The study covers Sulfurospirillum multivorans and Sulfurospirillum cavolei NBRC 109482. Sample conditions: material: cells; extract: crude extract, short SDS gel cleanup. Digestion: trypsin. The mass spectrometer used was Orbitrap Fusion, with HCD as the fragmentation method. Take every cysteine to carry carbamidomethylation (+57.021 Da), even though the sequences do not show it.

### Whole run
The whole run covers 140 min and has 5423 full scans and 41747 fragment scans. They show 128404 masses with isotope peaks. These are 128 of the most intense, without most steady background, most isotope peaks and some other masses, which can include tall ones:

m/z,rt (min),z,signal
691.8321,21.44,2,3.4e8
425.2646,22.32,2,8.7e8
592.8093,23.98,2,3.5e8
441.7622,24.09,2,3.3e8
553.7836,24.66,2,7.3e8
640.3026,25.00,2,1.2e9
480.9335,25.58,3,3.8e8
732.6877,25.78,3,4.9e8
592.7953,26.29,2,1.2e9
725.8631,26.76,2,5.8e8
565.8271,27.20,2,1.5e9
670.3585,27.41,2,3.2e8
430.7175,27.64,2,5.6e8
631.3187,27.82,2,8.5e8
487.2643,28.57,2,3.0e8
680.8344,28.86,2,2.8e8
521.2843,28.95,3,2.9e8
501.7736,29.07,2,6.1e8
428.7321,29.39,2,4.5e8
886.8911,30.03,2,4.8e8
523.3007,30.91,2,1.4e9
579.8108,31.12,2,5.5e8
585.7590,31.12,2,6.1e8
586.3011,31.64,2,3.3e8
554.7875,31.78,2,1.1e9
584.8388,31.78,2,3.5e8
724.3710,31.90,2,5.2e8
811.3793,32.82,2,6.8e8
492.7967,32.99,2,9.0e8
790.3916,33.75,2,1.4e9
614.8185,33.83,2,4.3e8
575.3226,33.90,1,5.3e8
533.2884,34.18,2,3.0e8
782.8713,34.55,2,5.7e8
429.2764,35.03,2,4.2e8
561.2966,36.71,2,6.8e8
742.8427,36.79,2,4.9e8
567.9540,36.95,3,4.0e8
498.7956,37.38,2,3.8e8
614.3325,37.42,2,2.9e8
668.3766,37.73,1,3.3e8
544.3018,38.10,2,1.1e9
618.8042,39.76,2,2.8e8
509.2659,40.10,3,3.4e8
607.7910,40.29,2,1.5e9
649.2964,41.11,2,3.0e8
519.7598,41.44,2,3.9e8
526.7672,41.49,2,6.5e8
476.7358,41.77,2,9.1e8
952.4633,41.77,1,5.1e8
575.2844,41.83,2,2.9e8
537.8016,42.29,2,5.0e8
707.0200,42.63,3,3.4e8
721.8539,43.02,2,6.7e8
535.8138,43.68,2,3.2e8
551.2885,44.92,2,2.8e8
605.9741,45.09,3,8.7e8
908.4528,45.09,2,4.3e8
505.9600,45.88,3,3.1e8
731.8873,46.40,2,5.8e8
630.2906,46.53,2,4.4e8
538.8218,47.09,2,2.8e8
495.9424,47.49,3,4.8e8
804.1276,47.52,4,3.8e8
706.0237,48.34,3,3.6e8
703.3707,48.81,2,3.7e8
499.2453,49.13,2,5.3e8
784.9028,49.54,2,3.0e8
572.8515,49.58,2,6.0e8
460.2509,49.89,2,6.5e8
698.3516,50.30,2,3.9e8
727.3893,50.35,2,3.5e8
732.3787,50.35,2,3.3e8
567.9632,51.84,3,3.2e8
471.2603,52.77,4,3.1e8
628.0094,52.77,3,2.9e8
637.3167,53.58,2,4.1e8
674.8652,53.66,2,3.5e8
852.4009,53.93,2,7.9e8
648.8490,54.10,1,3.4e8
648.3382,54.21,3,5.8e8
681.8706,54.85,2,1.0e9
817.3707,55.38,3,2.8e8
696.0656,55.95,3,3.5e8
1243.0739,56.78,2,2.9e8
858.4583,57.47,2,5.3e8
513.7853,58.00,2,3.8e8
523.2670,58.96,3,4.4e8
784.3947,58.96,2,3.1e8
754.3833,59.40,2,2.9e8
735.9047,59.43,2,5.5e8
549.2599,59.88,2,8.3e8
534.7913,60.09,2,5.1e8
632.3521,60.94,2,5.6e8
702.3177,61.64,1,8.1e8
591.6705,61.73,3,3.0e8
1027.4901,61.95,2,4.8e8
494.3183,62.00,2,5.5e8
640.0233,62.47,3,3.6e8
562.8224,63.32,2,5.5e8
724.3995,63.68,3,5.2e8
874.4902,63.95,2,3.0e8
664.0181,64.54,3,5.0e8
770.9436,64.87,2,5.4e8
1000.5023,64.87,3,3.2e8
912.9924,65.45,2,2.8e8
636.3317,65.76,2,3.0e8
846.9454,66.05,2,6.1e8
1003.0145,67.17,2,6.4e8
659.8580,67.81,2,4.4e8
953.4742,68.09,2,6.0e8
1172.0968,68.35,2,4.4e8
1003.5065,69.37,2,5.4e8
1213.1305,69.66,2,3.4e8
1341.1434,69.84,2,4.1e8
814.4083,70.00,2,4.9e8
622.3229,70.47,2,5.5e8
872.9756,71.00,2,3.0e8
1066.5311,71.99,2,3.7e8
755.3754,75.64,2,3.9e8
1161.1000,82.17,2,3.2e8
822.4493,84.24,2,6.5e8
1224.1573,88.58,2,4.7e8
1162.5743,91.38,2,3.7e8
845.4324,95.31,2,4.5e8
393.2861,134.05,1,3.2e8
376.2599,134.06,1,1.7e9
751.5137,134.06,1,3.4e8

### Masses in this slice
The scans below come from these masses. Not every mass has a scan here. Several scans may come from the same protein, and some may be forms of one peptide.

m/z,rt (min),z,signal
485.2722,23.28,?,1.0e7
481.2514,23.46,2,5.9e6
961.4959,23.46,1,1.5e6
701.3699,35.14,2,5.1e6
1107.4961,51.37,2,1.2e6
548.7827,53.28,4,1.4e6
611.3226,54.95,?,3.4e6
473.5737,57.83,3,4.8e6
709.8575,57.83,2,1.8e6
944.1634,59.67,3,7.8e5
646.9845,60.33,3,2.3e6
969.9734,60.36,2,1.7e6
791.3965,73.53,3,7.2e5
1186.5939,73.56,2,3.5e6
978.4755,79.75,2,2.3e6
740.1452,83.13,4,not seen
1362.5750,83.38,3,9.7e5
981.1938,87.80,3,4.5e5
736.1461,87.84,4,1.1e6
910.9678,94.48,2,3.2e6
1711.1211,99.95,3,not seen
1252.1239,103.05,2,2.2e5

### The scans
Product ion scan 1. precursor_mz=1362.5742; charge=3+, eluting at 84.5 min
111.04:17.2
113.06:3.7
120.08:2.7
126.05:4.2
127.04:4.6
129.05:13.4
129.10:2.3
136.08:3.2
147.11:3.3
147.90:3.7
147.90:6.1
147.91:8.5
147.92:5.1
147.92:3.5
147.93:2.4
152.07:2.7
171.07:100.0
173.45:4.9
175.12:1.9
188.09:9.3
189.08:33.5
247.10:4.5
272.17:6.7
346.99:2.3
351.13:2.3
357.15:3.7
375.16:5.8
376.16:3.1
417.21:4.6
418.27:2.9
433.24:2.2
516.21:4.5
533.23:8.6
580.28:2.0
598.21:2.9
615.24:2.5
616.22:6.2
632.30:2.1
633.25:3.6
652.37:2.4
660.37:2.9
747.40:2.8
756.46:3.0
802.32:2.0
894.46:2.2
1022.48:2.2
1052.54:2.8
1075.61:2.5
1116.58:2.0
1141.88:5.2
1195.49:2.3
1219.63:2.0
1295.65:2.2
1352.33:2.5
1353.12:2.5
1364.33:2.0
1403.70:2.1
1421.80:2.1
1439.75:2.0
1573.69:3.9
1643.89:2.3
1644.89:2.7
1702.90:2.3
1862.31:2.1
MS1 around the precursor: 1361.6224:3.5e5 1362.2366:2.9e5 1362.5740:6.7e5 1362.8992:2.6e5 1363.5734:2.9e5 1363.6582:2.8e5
Peptide call: no peptide assigned

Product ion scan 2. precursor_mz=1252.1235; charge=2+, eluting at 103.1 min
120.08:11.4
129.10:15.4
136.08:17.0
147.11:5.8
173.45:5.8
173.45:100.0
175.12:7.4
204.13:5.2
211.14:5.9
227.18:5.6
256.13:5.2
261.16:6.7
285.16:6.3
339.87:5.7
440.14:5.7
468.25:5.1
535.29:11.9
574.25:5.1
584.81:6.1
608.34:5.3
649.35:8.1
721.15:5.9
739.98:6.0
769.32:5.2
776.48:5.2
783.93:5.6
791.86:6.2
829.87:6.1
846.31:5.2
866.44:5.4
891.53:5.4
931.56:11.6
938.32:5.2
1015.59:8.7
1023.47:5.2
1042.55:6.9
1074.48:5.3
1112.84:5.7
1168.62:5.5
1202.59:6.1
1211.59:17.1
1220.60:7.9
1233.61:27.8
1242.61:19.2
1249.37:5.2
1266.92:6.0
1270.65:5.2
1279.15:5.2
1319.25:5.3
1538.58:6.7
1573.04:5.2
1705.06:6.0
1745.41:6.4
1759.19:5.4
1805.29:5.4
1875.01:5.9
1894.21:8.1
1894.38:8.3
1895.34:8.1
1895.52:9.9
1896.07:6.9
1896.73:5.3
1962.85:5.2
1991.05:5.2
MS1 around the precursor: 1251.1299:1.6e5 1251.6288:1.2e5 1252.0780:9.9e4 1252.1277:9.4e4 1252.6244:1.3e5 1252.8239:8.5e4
Peptide call: no reliable match

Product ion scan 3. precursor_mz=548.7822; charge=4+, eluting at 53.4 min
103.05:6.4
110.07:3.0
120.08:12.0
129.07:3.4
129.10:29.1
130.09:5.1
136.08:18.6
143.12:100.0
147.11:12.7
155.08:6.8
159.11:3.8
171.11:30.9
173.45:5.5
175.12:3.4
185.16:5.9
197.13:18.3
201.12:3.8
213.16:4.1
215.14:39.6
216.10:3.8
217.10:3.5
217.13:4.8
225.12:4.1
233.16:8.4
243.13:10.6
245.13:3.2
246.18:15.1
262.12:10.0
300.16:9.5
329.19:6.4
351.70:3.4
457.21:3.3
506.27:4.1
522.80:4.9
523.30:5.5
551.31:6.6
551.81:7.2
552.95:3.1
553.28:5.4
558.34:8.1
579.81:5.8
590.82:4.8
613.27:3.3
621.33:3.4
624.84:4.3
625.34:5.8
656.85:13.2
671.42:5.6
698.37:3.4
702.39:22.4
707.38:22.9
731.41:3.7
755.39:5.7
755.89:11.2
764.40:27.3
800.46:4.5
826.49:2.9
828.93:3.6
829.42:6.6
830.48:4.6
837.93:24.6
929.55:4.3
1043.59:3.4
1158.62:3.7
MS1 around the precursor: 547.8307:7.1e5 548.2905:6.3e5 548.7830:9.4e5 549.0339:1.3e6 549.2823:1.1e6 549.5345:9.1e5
Peptide call: no reliable match

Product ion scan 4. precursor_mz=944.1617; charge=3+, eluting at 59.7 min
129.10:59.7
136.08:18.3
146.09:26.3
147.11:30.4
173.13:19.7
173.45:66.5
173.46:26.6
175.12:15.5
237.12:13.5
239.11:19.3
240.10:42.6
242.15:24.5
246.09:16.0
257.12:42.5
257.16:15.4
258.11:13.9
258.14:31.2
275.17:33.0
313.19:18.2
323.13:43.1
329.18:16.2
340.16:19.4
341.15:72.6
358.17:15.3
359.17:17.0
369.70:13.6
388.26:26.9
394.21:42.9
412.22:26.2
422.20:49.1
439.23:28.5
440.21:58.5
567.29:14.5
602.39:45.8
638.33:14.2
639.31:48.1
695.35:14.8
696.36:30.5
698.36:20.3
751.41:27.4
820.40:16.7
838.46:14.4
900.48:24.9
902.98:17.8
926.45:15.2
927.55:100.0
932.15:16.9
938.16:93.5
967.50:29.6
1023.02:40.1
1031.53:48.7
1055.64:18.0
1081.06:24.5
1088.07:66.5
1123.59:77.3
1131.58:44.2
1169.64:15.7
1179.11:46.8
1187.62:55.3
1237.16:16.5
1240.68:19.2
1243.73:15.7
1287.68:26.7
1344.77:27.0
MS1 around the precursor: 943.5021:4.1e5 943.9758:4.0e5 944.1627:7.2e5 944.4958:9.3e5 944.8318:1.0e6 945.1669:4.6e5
Peptide call: QQTVQAIQEETTETSTKPLDTLLQK (99%)
Source protein: Flagellar hook-length control protein FliK (fliK, A0AA86E464)
Annotated peaks:
927.55 y8
938.16 p-H2O 3+
1123.59 y20 2+
341.15 b3-NH3
1088.07 y19 2+
129.10 y1-H2O
440.21 b4-NH3
1187.62 y21 2+
1031.53 y18 2+
639.31 b6-NH3
1179.11 y21-NH3 2+
602.39 y5
240.10 b2-NH3
257.12 b2
1023.02 y18-NH3 2+
275.17 y2
258.14 y2-NH3
147.11 y1
967.50 y17 2+
439.23 b4-H2O
751.41 b7-H2O
1344.77 y12
388.26 y3
1287.68 y23 2+
242.15 IQ internal
340.16 b3-H2O
239.11 b2-H2O
313.19 QAI internal
1055.64 y9
902.98 y16 2+
1237.16 y22 2+
329.18 QTV internal
1243.73 y11
257.16 y2-H2O
358.17 b3
567.29 b5-H2O
838.46 y15 2+
638.33 b6-H2O
258.11 QE internal

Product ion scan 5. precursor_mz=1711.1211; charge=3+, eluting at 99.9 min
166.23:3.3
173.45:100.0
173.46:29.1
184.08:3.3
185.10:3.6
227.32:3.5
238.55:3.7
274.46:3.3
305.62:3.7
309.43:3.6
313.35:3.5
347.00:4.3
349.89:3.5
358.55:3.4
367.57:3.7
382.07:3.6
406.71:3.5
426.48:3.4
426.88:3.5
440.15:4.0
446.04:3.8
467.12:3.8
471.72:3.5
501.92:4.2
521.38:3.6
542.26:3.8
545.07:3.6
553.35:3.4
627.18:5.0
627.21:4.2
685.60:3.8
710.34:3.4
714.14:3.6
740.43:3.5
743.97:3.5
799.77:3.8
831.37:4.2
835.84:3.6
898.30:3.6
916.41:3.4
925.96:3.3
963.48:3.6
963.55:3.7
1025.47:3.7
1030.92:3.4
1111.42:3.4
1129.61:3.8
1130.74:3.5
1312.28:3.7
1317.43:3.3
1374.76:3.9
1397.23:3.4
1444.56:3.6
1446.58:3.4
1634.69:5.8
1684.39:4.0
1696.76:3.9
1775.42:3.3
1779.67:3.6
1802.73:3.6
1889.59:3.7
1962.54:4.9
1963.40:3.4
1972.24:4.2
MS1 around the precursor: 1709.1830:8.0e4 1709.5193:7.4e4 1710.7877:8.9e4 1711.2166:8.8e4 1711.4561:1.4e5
Peptide call: unassigned

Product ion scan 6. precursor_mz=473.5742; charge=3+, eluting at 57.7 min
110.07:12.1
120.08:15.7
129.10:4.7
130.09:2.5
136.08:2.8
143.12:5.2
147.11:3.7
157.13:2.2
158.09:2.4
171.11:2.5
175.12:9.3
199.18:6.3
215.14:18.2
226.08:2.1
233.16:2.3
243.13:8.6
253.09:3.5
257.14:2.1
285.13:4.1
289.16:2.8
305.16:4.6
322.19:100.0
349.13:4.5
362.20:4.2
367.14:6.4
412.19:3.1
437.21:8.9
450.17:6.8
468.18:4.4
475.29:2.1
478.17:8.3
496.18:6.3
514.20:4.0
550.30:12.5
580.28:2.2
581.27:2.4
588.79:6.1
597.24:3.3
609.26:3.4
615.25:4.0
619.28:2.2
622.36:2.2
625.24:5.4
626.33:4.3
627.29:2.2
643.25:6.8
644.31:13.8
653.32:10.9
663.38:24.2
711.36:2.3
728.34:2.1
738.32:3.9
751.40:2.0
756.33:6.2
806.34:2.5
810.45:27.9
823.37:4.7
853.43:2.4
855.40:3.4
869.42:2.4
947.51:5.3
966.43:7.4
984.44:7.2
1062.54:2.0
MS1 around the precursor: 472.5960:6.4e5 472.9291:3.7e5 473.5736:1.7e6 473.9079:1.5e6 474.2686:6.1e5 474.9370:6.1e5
Peptide call: IENDHFLLDFR (99%)
Source protein: L-seryl-tRNA(Sec) selenium transferase (selA, A0AA86APP0)
Annotated peaks:
322.19 y2
810.45 y6
663.38 y5
215.14 a2
120.08 imm F
644.31 y10-H2O 2+
550.30 y4
110.07 imm H
653.32 y10 2+
175.12 y1
437.21 y3
243.13 b2
367.14 NDH internal
496.18 ENDH internal
756.33 b6
588.79 y9 2+
947.51 y7
305.16 y2-NH3
285.13 HF internal
514.20 NDHF internal
738.32 b6-H2O
253.09 DH internal
609.26 b5
158.09 y1-NH3
581.27 a5
869.42 b7
580.28 y9-NH3 2+
728.34 a6
257.14 HF-CO internal
1062.54 y8

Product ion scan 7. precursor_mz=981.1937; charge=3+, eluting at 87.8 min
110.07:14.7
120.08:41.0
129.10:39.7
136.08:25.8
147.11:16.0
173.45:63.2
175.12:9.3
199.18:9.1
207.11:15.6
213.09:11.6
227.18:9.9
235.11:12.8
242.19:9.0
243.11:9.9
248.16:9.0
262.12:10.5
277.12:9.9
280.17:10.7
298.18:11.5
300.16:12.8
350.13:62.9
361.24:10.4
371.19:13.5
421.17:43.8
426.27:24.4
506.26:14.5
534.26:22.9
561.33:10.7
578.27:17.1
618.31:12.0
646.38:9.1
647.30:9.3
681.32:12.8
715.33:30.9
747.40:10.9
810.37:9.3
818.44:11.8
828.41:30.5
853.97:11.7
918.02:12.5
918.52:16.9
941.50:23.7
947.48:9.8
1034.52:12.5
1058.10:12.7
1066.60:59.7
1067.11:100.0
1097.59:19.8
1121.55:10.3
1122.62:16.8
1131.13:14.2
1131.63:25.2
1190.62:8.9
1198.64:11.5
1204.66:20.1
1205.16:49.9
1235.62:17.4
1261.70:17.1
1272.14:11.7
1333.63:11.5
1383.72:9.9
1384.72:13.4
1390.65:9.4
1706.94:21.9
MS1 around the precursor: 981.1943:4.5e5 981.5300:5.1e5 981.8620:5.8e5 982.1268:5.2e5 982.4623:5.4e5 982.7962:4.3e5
Peptide call: AYDALFEPSLKPLINATGVILHTNMGR (99%)
Source protein: L-seryl-tRNA(Sec) selenium transferase (selA, A0AA86APP0)
Annotated peaks:
1067.11 y20 2+ isotope
350.13 b3
1066.60 y20 2+
1205.16 y22 2+ isotope
421.17 b4
120.08 imm F
715.33 y6
828.41 y7
136.08 imm Y
1131.63 y21 2+ isotope
426.27 PSLK internal
941.50 y8
534.26 b5
1706.94 y16
1204.66 y22 2+
1097.59 y10
578.27 y5
918.52 y17 2+ isotope
1122.62 y21-NH3 2+
207.11 a2
110.07 imm H
506.26 a5
1131.13 y21 2+
1384.72 y13 isotope
681.32 b6
235.11 b2
300.16 DAL internal
1058.10 y20-NH3 2+
918.02 y17 2+
853.97 y16 2+
298.18 PSL internal
1198.64 y11
280.17 PSL-H2O internal
227.18 LI internal
277.12 FE internal
1383.72 y13
810.37 b7
175.12 y1
199.18 LI-CO internal
242.19 LK internal
Looks chimeric with: YGVGVSVNIYGCGLDGPDSSEAWAELTK (3+), giving y1 147.11, y2 248.16, y3 361.24, y5 561.33, y7 818.44, y8 947.48, y9 1034.52, y10 1121.55, y12 1333.63, y13 1390.65

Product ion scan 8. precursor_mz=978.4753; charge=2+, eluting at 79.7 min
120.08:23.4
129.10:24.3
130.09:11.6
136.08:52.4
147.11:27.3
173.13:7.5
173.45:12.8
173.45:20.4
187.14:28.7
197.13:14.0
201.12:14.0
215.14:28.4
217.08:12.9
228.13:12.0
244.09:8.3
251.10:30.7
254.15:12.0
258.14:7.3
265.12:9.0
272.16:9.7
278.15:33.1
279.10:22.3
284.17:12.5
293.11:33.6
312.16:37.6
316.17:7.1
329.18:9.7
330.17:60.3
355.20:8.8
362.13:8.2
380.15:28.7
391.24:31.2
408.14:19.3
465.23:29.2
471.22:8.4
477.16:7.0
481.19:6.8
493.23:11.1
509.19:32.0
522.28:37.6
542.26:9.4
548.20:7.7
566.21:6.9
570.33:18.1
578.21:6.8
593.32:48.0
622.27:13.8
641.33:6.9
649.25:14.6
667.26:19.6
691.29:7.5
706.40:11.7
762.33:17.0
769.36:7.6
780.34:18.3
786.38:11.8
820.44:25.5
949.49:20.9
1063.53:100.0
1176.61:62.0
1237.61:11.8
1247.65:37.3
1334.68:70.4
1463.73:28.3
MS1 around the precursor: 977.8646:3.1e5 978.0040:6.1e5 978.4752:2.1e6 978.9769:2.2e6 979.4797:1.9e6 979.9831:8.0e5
Peptide call: ITDYESAINENIAMLMK (99%)
Source protein: L-seryl-tRNA(Sec) selenium transferase (selA, A0AA86APP0)
Annotated peaks:
1063.53 y9
1334.68 y12
1176.61 y10
330.17 b3
136.08 imm Y
593.32 y5
522.28 y4
312.16 b3-H2O
1247.65 y11
293.11 YE internal
278.15 y2
509.19 TDYE internal
391.24 y3
251.10 DY-CO internal
465.23 a4
187.14 a2
380.15 TDY internal
215.14 b2
1463.73 y13
147.11 y1
820.44 y7
129.10 y1-H2O
279.10 DY internal
949.49 y8
408.14 DYE internal
780.34 b7
762.33 b7-H2O
197.13 b2-H2O
622.27 b5
217.08 TD internal
254.15 SAI-H2O internal
228.13 IN internal
706.40 y6
130.09 y1-NH3
493.23 b4
272.16 SAI internal
265.12 YE-CO internal
471.22 INEN internal
244.09 NE internal
362.13 TDY-H2O internal
691.29 b6-H2O
316.17 IAM internal

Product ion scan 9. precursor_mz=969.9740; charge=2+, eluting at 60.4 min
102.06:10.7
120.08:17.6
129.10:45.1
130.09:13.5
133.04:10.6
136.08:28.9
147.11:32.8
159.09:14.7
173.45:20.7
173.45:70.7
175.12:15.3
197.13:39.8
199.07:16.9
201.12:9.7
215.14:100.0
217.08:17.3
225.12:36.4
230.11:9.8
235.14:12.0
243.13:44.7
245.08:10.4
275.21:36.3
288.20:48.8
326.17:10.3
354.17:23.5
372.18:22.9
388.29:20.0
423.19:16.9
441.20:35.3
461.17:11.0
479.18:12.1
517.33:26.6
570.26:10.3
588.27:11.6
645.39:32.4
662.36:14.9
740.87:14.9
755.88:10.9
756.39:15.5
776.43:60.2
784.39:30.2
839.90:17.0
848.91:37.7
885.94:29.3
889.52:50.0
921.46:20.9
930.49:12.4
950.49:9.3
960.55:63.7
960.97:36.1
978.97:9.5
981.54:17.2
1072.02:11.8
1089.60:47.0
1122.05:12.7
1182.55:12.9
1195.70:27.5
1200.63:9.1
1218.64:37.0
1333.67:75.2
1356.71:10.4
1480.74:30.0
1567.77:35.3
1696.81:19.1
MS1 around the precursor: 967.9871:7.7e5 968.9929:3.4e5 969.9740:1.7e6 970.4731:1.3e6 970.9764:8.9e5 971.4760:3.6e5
Peptide call: EIESFDEEALMQEIKK (99%)
Source protein: L-seryl-tRNA(Sec) selenium transferase (selA, A0AA86APP0)
Annotated peaks:
215.14 a2
1333.67 y11
960.55 y8
776.43 y6
889.52 y7
1089.60 y9
129.10 y1-H2O
243.13 b2
848.91 y14 2+
1218.64 y10
225.12 b2-H2O
275.21 y2
960.97 p-H2O 2+
441.20 b4-H2O
1567.77 y13
147.11 y1
645.39 y5
784.39 y13 2+
1480.74 y12
517.33 y4
354.17 b3-H2O
372.18 b3
388.29 y3
1696.81 y14
120.08 imm F
217.08 ES internal
839.90 y14-H2O 2+
199.07 ES-H2O internal
740.87 y12 2+
130.09 y1-NH3
479.18 ESFD internal
588.27 b5-H2O
102.06 a1
245.08 DE internal
1200.63 y10-H2O

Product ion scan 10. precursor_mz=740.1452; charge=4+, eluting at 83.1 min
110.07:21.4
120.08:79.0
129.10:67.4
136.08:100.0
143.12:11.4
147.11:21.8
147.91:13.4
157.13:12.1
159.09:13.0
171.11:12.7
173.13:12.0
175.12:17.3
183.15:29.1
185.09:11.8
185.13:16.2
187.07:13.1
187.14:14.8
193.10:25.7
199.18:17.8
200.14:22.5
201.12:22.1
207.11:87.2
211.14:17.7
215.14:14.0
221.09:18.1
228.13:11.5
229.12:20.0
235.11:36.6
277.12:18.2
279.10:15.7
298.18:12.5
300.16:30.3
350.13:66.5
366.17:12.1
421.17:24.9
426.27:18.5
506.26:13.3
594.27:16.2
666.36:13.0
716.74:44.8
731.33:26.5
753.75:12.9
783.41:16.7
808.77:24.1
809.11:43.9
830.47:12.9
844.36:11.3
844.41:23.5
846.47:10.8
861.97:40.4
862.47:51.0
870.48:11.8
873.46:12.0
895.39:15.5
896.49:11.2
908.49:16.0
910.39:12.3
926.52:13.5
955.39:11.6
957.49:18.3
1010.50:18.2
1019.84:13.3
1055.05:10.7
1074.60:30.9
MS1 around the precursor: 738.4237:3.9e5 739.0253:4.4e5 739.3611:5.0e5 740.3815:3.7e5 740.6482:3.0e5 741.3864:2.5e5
Relative to scan 7, this peptide measures about 15.99 Da heavier. Recurring here: that scan's b2, b3, b4 and y1. Shifted by that mass, divided by the ion's charge: that scan's y5 to 594.27, y6 to 731.33, y7 to 844.41, y8 to 957.49, y16 2+ to 861.97.
Peptide call: AYDALFEPSLKPLINATGVILHTNM[+15.9949]GR (90%)
Source protein: L-seryl-tRNA(Sec) selenium transferase (selA, A0AA86APP0)
Annotated peaks:
136.08 imm Y
207.11 a2
120.08 imm F
350.13 b3
862.47 y16 2+ isotope
716.74 y20 3+
809.11 y22 3+ isotope
861.97 y16 2+
235.11 b2
1074.60 y20 2+
300.16 DAL internal
183.15 PL-CO internal
731.33 y6
421.17 b4
808.77 y22 3+
844.41 y7
200.14 IN-CO internal
201.12 SL internal
110.07 imm H
426.27 PSLK internal
957.49 y8
277.12 FE internal
211.14 PL internal
175.12 y1
185.13 AL internal
594.27 y5
908.49 y25 3+
279.10 YD internal
187.07 DA internal
298.18 PSL internal
366.17 y6 2+
157.13 AL-CO internal
173.13 SL-CO internal
185.09 PS internal
228.13 IN internal
846.47 y23 3+

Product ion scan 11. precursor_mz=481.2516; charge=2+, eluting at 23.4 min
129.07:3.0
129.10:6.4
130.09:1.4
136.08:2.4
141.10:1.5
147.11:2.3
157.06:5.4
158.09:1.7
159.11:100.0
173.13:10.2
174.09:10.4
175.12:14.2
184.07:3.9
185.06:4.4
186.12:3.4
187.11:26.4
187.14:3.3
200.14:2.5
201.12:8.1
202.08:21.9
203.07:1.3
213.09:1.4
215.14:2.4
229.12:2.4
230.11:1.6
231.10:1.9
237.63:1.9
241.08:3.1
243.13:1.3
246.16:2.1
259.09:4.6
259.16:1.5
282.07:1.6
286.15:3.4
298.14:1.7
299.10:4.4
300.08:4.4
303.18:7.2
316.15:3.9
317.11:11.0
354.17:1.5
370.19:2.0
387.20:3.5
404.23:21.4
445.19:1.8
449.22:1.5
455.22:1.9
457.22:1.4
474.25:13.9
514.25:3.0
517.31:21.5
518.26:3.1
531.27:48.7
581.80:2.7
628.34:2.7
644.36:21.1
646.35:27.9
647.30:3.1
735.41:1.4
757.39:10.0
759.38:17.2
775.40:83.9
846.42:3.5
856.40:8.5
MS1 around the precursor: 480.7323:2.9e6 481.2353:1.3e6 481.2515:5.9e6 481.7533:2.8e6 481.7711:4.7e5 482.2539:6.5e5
Peptide call: SVEELTQR (99%)
Source protein: L-seryl-tRNA(Sec) selenium transferase (selA, A0AA86APP0)
Annotated peaks:
159.11 a2
775.40 y6
646.35 y5
187.11 b2
517.31 y4
404.23 y3
175.12 y1
757.39 y6-H2O
201.12 VE-CO internal
303.18 y2
259.09 EE internal
316.15 b3
387.20 y3-NH3
286.15 y2-NH3
187.14 LT-CO internal
241.08 EE-H2O internal
628.34 y5-H2O
229.12 VE internal
215.14 LT internal
231.10 EE-CO internal
445.19 b4
158.09 y1-NH3
298.14 b3-H2O
230.11 TQ internal
259.16 y4 2+
243.13 EL internal
Looks chimeric with: NSDIGPMAR (2+), giving b2 202.08, y2 246.16, b3 317.11, y4 474.25, y5 531.27, y6 644.36, y7 759.38, y8 846.42

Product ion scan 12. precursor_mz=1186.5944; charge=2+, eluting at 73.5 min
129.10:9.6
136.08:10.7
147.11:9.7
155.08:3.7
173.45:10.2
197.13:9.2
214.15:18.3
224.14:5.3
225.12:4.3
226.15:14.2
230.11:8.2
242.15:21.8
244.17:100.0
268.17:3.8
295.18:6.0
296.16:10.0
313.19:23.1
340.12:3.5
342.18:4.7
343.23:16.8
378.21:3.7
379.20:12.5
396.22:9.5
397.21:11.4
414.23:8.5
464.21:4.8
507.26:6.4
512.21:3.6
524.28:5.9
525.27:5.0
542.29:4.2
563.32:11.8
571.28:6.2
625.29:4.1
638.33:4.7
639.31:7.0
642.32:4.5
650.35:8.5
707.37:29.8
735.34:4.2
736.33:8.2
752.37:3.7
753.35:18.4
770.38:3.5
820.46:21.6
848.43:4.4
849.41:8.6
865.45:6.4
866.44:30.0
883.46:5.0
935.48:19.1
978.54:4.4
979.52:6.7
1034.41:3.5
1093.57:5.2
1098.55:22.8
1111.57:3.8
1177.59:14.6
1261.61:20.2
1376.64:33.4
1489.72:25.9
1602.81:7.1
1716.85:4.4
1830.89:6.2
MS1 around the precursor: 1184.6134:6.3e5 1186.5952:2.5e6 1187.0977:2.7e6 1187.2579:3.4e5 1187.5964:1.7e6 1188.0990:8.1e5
Peptide call: QLATQNNLLDYYDLGSGYVPK (99%)
Source protein: L-seryl-tRNA(Sec) selenium transferase (selA, A0AA86APP0)
Annotated peaks:
244.17 y2
1376.64 y12
866.44 b8-NH3
707.37 y7
1489.72 y13
313.19 b3
1098.55 y10
242.15 b2
820.46 y8
1261.61 y11
935.48 y9
753.35 b7-NH3
214.15 a2
343.23 y3
1177.59 p-H2O 2+
226.15 y2-H2O
563.32 y5
397.21 b4-NH3
136.08 imm Y
296.16 b3-NH3
147.11 y1
129.10 y1-H2O
396.22 b4-H2O
197.13 VP internal
650.35 y6
414.23 b4
230.11 TQ internal
1602.81 y14
639.31 b6-NH3
979.52 b9-NH3
865.45 b8-H2O
1830.89 y16
295.18 b3-H2O
524.28 b5-H2O
224.14 b2-H2O
1093.57 b10-H2O
525.27 b5-NH3
883.46 b8
342.18 NNL internal
638.33 b6-H2O
1716.85 y15
978.54 b9-H2O
225.12 b2-NH3
542.29 b5
1111.57 b10
752.37 b7-H2O
770.38 b7

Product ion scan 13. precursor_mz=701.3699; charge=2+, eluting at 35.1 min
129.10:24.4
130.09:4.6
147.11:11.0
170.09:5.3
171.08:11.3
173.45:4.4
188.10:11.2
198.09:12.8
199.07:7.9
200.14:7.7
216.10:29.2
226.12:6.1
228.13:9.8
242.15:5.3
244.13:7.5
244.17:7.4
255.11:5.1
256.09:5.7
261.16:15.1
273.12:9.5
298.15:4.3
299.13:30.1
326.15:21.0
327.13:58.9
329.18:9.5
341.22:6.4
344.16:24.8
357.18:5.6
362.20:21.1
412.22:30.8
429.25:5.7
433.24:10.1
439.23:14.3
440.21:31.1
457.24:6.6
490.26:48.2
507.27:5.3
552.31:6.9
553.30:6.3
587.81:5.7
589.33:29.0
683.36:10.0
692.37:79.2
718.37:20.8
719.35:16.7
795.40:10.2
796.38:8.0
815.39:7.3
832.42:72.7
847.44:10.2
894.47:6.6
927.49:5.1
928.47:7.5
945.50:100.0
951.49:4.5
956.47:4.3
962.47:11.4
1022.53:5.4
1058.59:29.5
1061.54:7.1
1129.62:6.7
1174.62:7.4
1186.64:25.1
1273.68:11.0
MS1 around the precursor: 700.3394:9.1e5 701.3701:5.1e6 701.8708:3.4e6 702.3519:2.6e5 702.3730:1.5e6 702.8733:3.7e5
Peptide call: QSGAILNEVGATNK (99%)
Source protein: L-seryl-tRNA(Sec) selenium transferase (selA, A0AA86APP0)
Annotated peaks:
945.50 y9
692.37 p-H2O 2+
832.42 y8
327.13 b4-NH3
490.26 y5
440.21 b5-NH3
1058.59 y10
216.10 b2
589.33 y6
1186.64 y12
344.16 b4
129.10 y1-H2O
362.20 y3
326.15 b4-H2O
718.37 y7
261.16 y2
439.23 b5-H2O
198.09 b2-H2O
188.10 a2
1273.68 y13
147.11 y1
795.40 b8-H2O
433.24 y4
273.12 b3
329.18 SGAI internal
796.38 b8-NH3
199.07 b2-NH3
244.13 y2-NH3
928.47 y9-NH3
815.39 y8-NH3
552.31 b6-H2O
1129.62 y11
457.24 b5
894.47 b9-H2O
553.30 b6-NH3
256.09 b3-NH3
429.25 a5
357.18 LNE internal
1022.53 b11-H2O
242.15 GAI internal
255.11 b3-H2O
927.49 y9-H2O
130.09 y1-NH3
951.49 b10-H2O
Looks chimeric with: QVLVDKPDFQGR (2+), giving b2 228.13, b3 341.22, y4 507.27, y6 719.35, y7 847.44, y8 962.47, y9 1061.54, y10 1174.62

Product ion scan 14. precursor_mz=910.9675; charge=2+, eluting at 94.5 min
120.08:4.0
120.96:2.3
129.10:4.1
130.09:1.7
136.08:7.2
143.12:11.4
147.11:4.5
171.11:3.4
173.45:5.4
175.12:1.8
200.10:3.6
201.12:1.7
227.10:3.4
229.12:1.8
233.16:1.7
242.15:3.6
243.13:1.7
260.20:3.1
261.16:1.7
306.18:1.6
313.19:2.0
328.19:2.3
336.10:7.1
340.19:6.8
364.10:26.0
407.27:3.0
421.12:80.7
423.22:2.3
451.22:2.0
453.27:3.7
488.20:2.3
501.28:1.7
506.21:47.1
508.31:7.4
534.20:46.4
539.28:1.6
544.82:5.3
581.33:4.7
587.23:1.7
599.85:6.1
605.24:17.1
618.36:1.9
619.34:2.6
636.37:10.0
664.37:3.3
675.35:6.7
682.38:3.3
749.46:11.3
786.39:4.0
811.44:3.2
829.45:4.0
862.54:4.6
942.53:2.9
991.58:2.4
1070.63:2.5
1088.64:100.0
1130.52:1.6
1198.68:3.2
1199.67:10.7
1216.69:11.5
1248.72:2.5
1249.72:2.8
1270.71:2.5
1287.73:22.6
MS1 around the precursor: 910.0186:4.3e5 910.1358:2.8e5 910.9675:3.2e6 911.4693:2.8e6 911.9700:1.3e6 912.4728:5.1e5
Peptide call: none found

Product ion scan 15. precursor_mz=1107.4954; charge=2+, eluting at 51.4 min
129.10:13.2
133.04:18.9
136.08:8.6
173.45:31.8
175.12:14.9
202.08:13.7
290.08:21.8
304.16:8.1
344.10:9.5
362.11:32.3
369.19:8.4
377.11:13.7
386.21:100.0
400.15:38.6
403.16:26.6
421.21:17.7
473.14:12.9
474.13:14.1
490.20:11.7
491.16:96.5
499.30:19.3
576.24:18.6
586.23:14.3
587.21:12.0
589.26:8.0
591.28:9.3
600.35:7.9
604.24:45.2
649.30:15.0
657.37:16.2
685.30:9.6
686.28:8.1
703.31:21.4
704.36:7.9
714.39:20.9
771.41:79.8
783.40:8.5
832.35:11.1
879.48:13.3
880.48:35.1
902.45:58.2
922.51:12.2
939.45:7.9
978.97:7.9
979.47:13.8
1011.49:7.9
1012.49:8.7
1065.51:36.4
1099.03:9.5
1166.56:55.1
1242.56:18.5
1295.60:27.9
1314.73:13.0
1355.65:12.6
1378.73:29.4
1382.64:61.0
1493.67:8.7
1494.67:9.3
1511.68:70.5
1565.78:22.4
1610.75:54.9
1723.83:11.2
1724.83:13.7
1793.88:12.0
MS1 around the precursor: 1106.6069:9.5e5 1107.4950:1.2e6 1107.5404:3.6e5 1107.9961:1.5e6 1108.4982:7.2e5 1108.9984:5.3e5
Peptide call: NSCEIVESETYMGGGTLPNR (99%)
Source protein: L-seryl-tRNA(Sec) selenium transferase (selA, A0AA86APP0)
Annotated peaks:
386.21 y3
491.16 b4
771.41 y8
1511.68 y14
1382.64 y13
902.45 y9
1166.56 y11
1610.75 y15
604.24 b5
1065.51 y10
362.11 b3
1295.60 y12
403.16 CEI internal
290.08 CE internal
703.31 b6
714.39 y7
499.30 y4
133.04 imm C(cam)
576.24 a5
657.37 y6
175.12 y1
586.23 b5-H2O
474.13 b4-NH3
1724.83 y16 isotope
202.08 b2
377.11 SCE internal
473.14 b4-H2O
587.21 b5-NH3
490.20 SCEI internal
1723.83 y16
832.35 b7
685.30 b6-H2O
344.10 b3-H2O
1494.67 y14-H2O isotope
1493.67 y14-H2O
136.08 imm Y
369.19 y3-NH3
686.28 b6-NH3
600.35 y5
Looks chimeric with: KEYPMPIISTDTNETYVGR (2+), giving b3 421.21, b5 649.30, y8 939.45, y11 1242.56, y12 1355.65, y14 1565.78, y16 1793.88

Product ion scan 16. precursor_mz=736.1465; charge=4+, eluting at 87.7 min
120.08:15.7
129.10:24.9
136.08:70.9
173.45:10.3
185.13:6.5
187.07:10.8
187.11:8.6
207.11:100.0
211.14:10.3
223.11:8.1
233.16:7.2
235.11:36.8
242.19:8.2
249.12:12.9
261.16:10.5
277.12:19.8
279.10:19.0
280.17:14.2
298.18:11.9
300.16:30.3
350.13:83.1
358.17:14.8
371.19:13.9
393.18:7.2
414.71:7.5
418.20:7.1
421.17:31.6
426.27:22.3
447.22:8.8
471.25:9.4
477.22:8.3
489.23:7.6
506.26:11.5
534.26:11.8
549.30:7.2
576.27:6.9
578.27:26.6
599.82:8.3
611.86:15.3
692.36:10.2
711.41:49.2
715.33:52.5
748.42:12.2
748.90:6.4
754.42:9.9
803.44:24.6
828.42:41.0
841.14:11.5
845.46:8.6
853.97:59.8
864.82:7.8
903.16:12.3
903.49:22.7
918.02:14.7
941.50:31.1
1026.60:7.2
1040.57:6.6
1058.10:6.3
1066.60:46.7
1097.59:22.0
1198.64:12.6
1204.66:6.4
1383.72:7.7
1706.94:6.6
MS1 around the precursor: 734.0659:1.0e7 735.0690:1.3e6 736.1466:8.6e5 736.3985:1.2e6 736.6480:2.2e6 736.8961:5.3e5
Same neutral mass as scan 7, in a different charge state and at about the same time. Shared peaks include that scan's y10, y11, y13, y16, y16 2+, y17 2+, y20 2+ and y22 2+.
Peptide call: AYDALFEPSLKPLINATGVILHTNMGR (99%)
Source protein: L-seryl-tRNA(Sec) selenium transferase (selA, A0AA86APP0)
Annotated peaks:
207.11 a2
350.13 b3
136.08 imm Y
853.97 y16 2+
715.33 y6
711.41 y20 3+
1066.60 y20 2+
828.42 y7
235.11 b2
421.17 b4
941.50 y8
300.16 DAL internal
578.27 y5
803.44 y22 3+
903.49 y25 3+ isotope
426.27 PSLK internal
1097.59 y10
277.12 FE internal
279.10 YD internal
120.08 imm F
358.17 y6 2+
918.02 y17 2+
280.17 PSL-H2O internal
249.12 FE-CO internal
1198.64 y11
903.16 y25 3+
298.18 PSL internal
534.26 b5
506.26 a5
841.14 y23 3+
187.07 DA internal
261.16 LF internal
211.14 PL internal
692.36 y13 2+
754.42 y21 3+
471.25 y8 2+
447.22 DALF internal
845.46 y16-NH3 2+
477.22 y4
599.82 y11 2+
242.19 LK internal
864.82 y24 3+
1383.72 y13
414.71 y7 2+
393.18 a4
233.16 LF-CO internal
549.30 y10 2+
1706.94 y16
1040.57 y9
185.13 AL internal
1204.66 y22 2+
748.90 y14 2+
1058.10 y20-NH3 2+

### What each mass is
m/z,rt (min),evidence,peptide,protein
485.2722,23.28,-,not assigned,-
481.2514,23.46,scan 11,SVEELTQR,selA
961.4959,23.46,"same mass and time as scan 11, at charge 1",SVEELTQR,selA
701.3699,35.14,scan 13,QSGAILNEVGATNK,selA
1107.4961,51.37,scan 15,NSCEIVESETYMGGGTLPNR,selA
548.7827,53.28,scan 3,not assigned,-
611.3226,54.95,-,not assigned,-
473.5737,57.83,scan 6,IENDHFLLDFR,selA
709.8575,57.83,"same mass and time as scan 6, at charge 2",IENDHFLLDFR,selA
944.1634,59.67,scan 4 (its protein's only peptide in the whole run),QQTVQAIQEETTETSTKPLDTLLQK,fliK (rests on one peptide)
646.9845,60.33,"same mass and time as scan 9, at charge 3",EIESFDEEALMQEIKK,selA
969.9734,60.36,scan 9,EIESFDEEALMQEIKK,selA
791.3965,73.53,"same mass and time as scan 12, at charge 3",QLATQNNLLDYYDLGSGYVPK,selA
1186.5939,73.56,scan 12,QLATQNNLLDYYDLGSGYVPK,selA
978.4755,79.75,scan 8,ITDYESAINENIAMLMK,selA
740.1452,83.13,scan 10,AYDALFEPSLKPLINATGVILHTNM[+15.9949]GR,selA
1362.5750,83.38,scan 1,not assigned,-
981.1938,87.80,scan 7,AYDALFEPSLKPLINATGVILHTNMGR,selA
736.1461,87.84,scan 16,AYDALFEPSLKPLINATGVILHTNMGR,selA
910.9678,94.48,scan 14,not assigned,-
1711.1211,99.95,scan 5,not assigned,-
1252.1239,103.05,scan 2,not assigned,-

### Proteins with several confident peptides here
- Scans 6, 7, 8, 9, 10, 11, 12, 13, 15 and 16: 8 peptides of L-seryl-tRNA(Sec) selenium transferase (selA, A0AA86APP0). These scans cover residues 46-88, 183-196, 199-215, 237-257, 349-356, 367-386 and 415-425 of its 445 residues.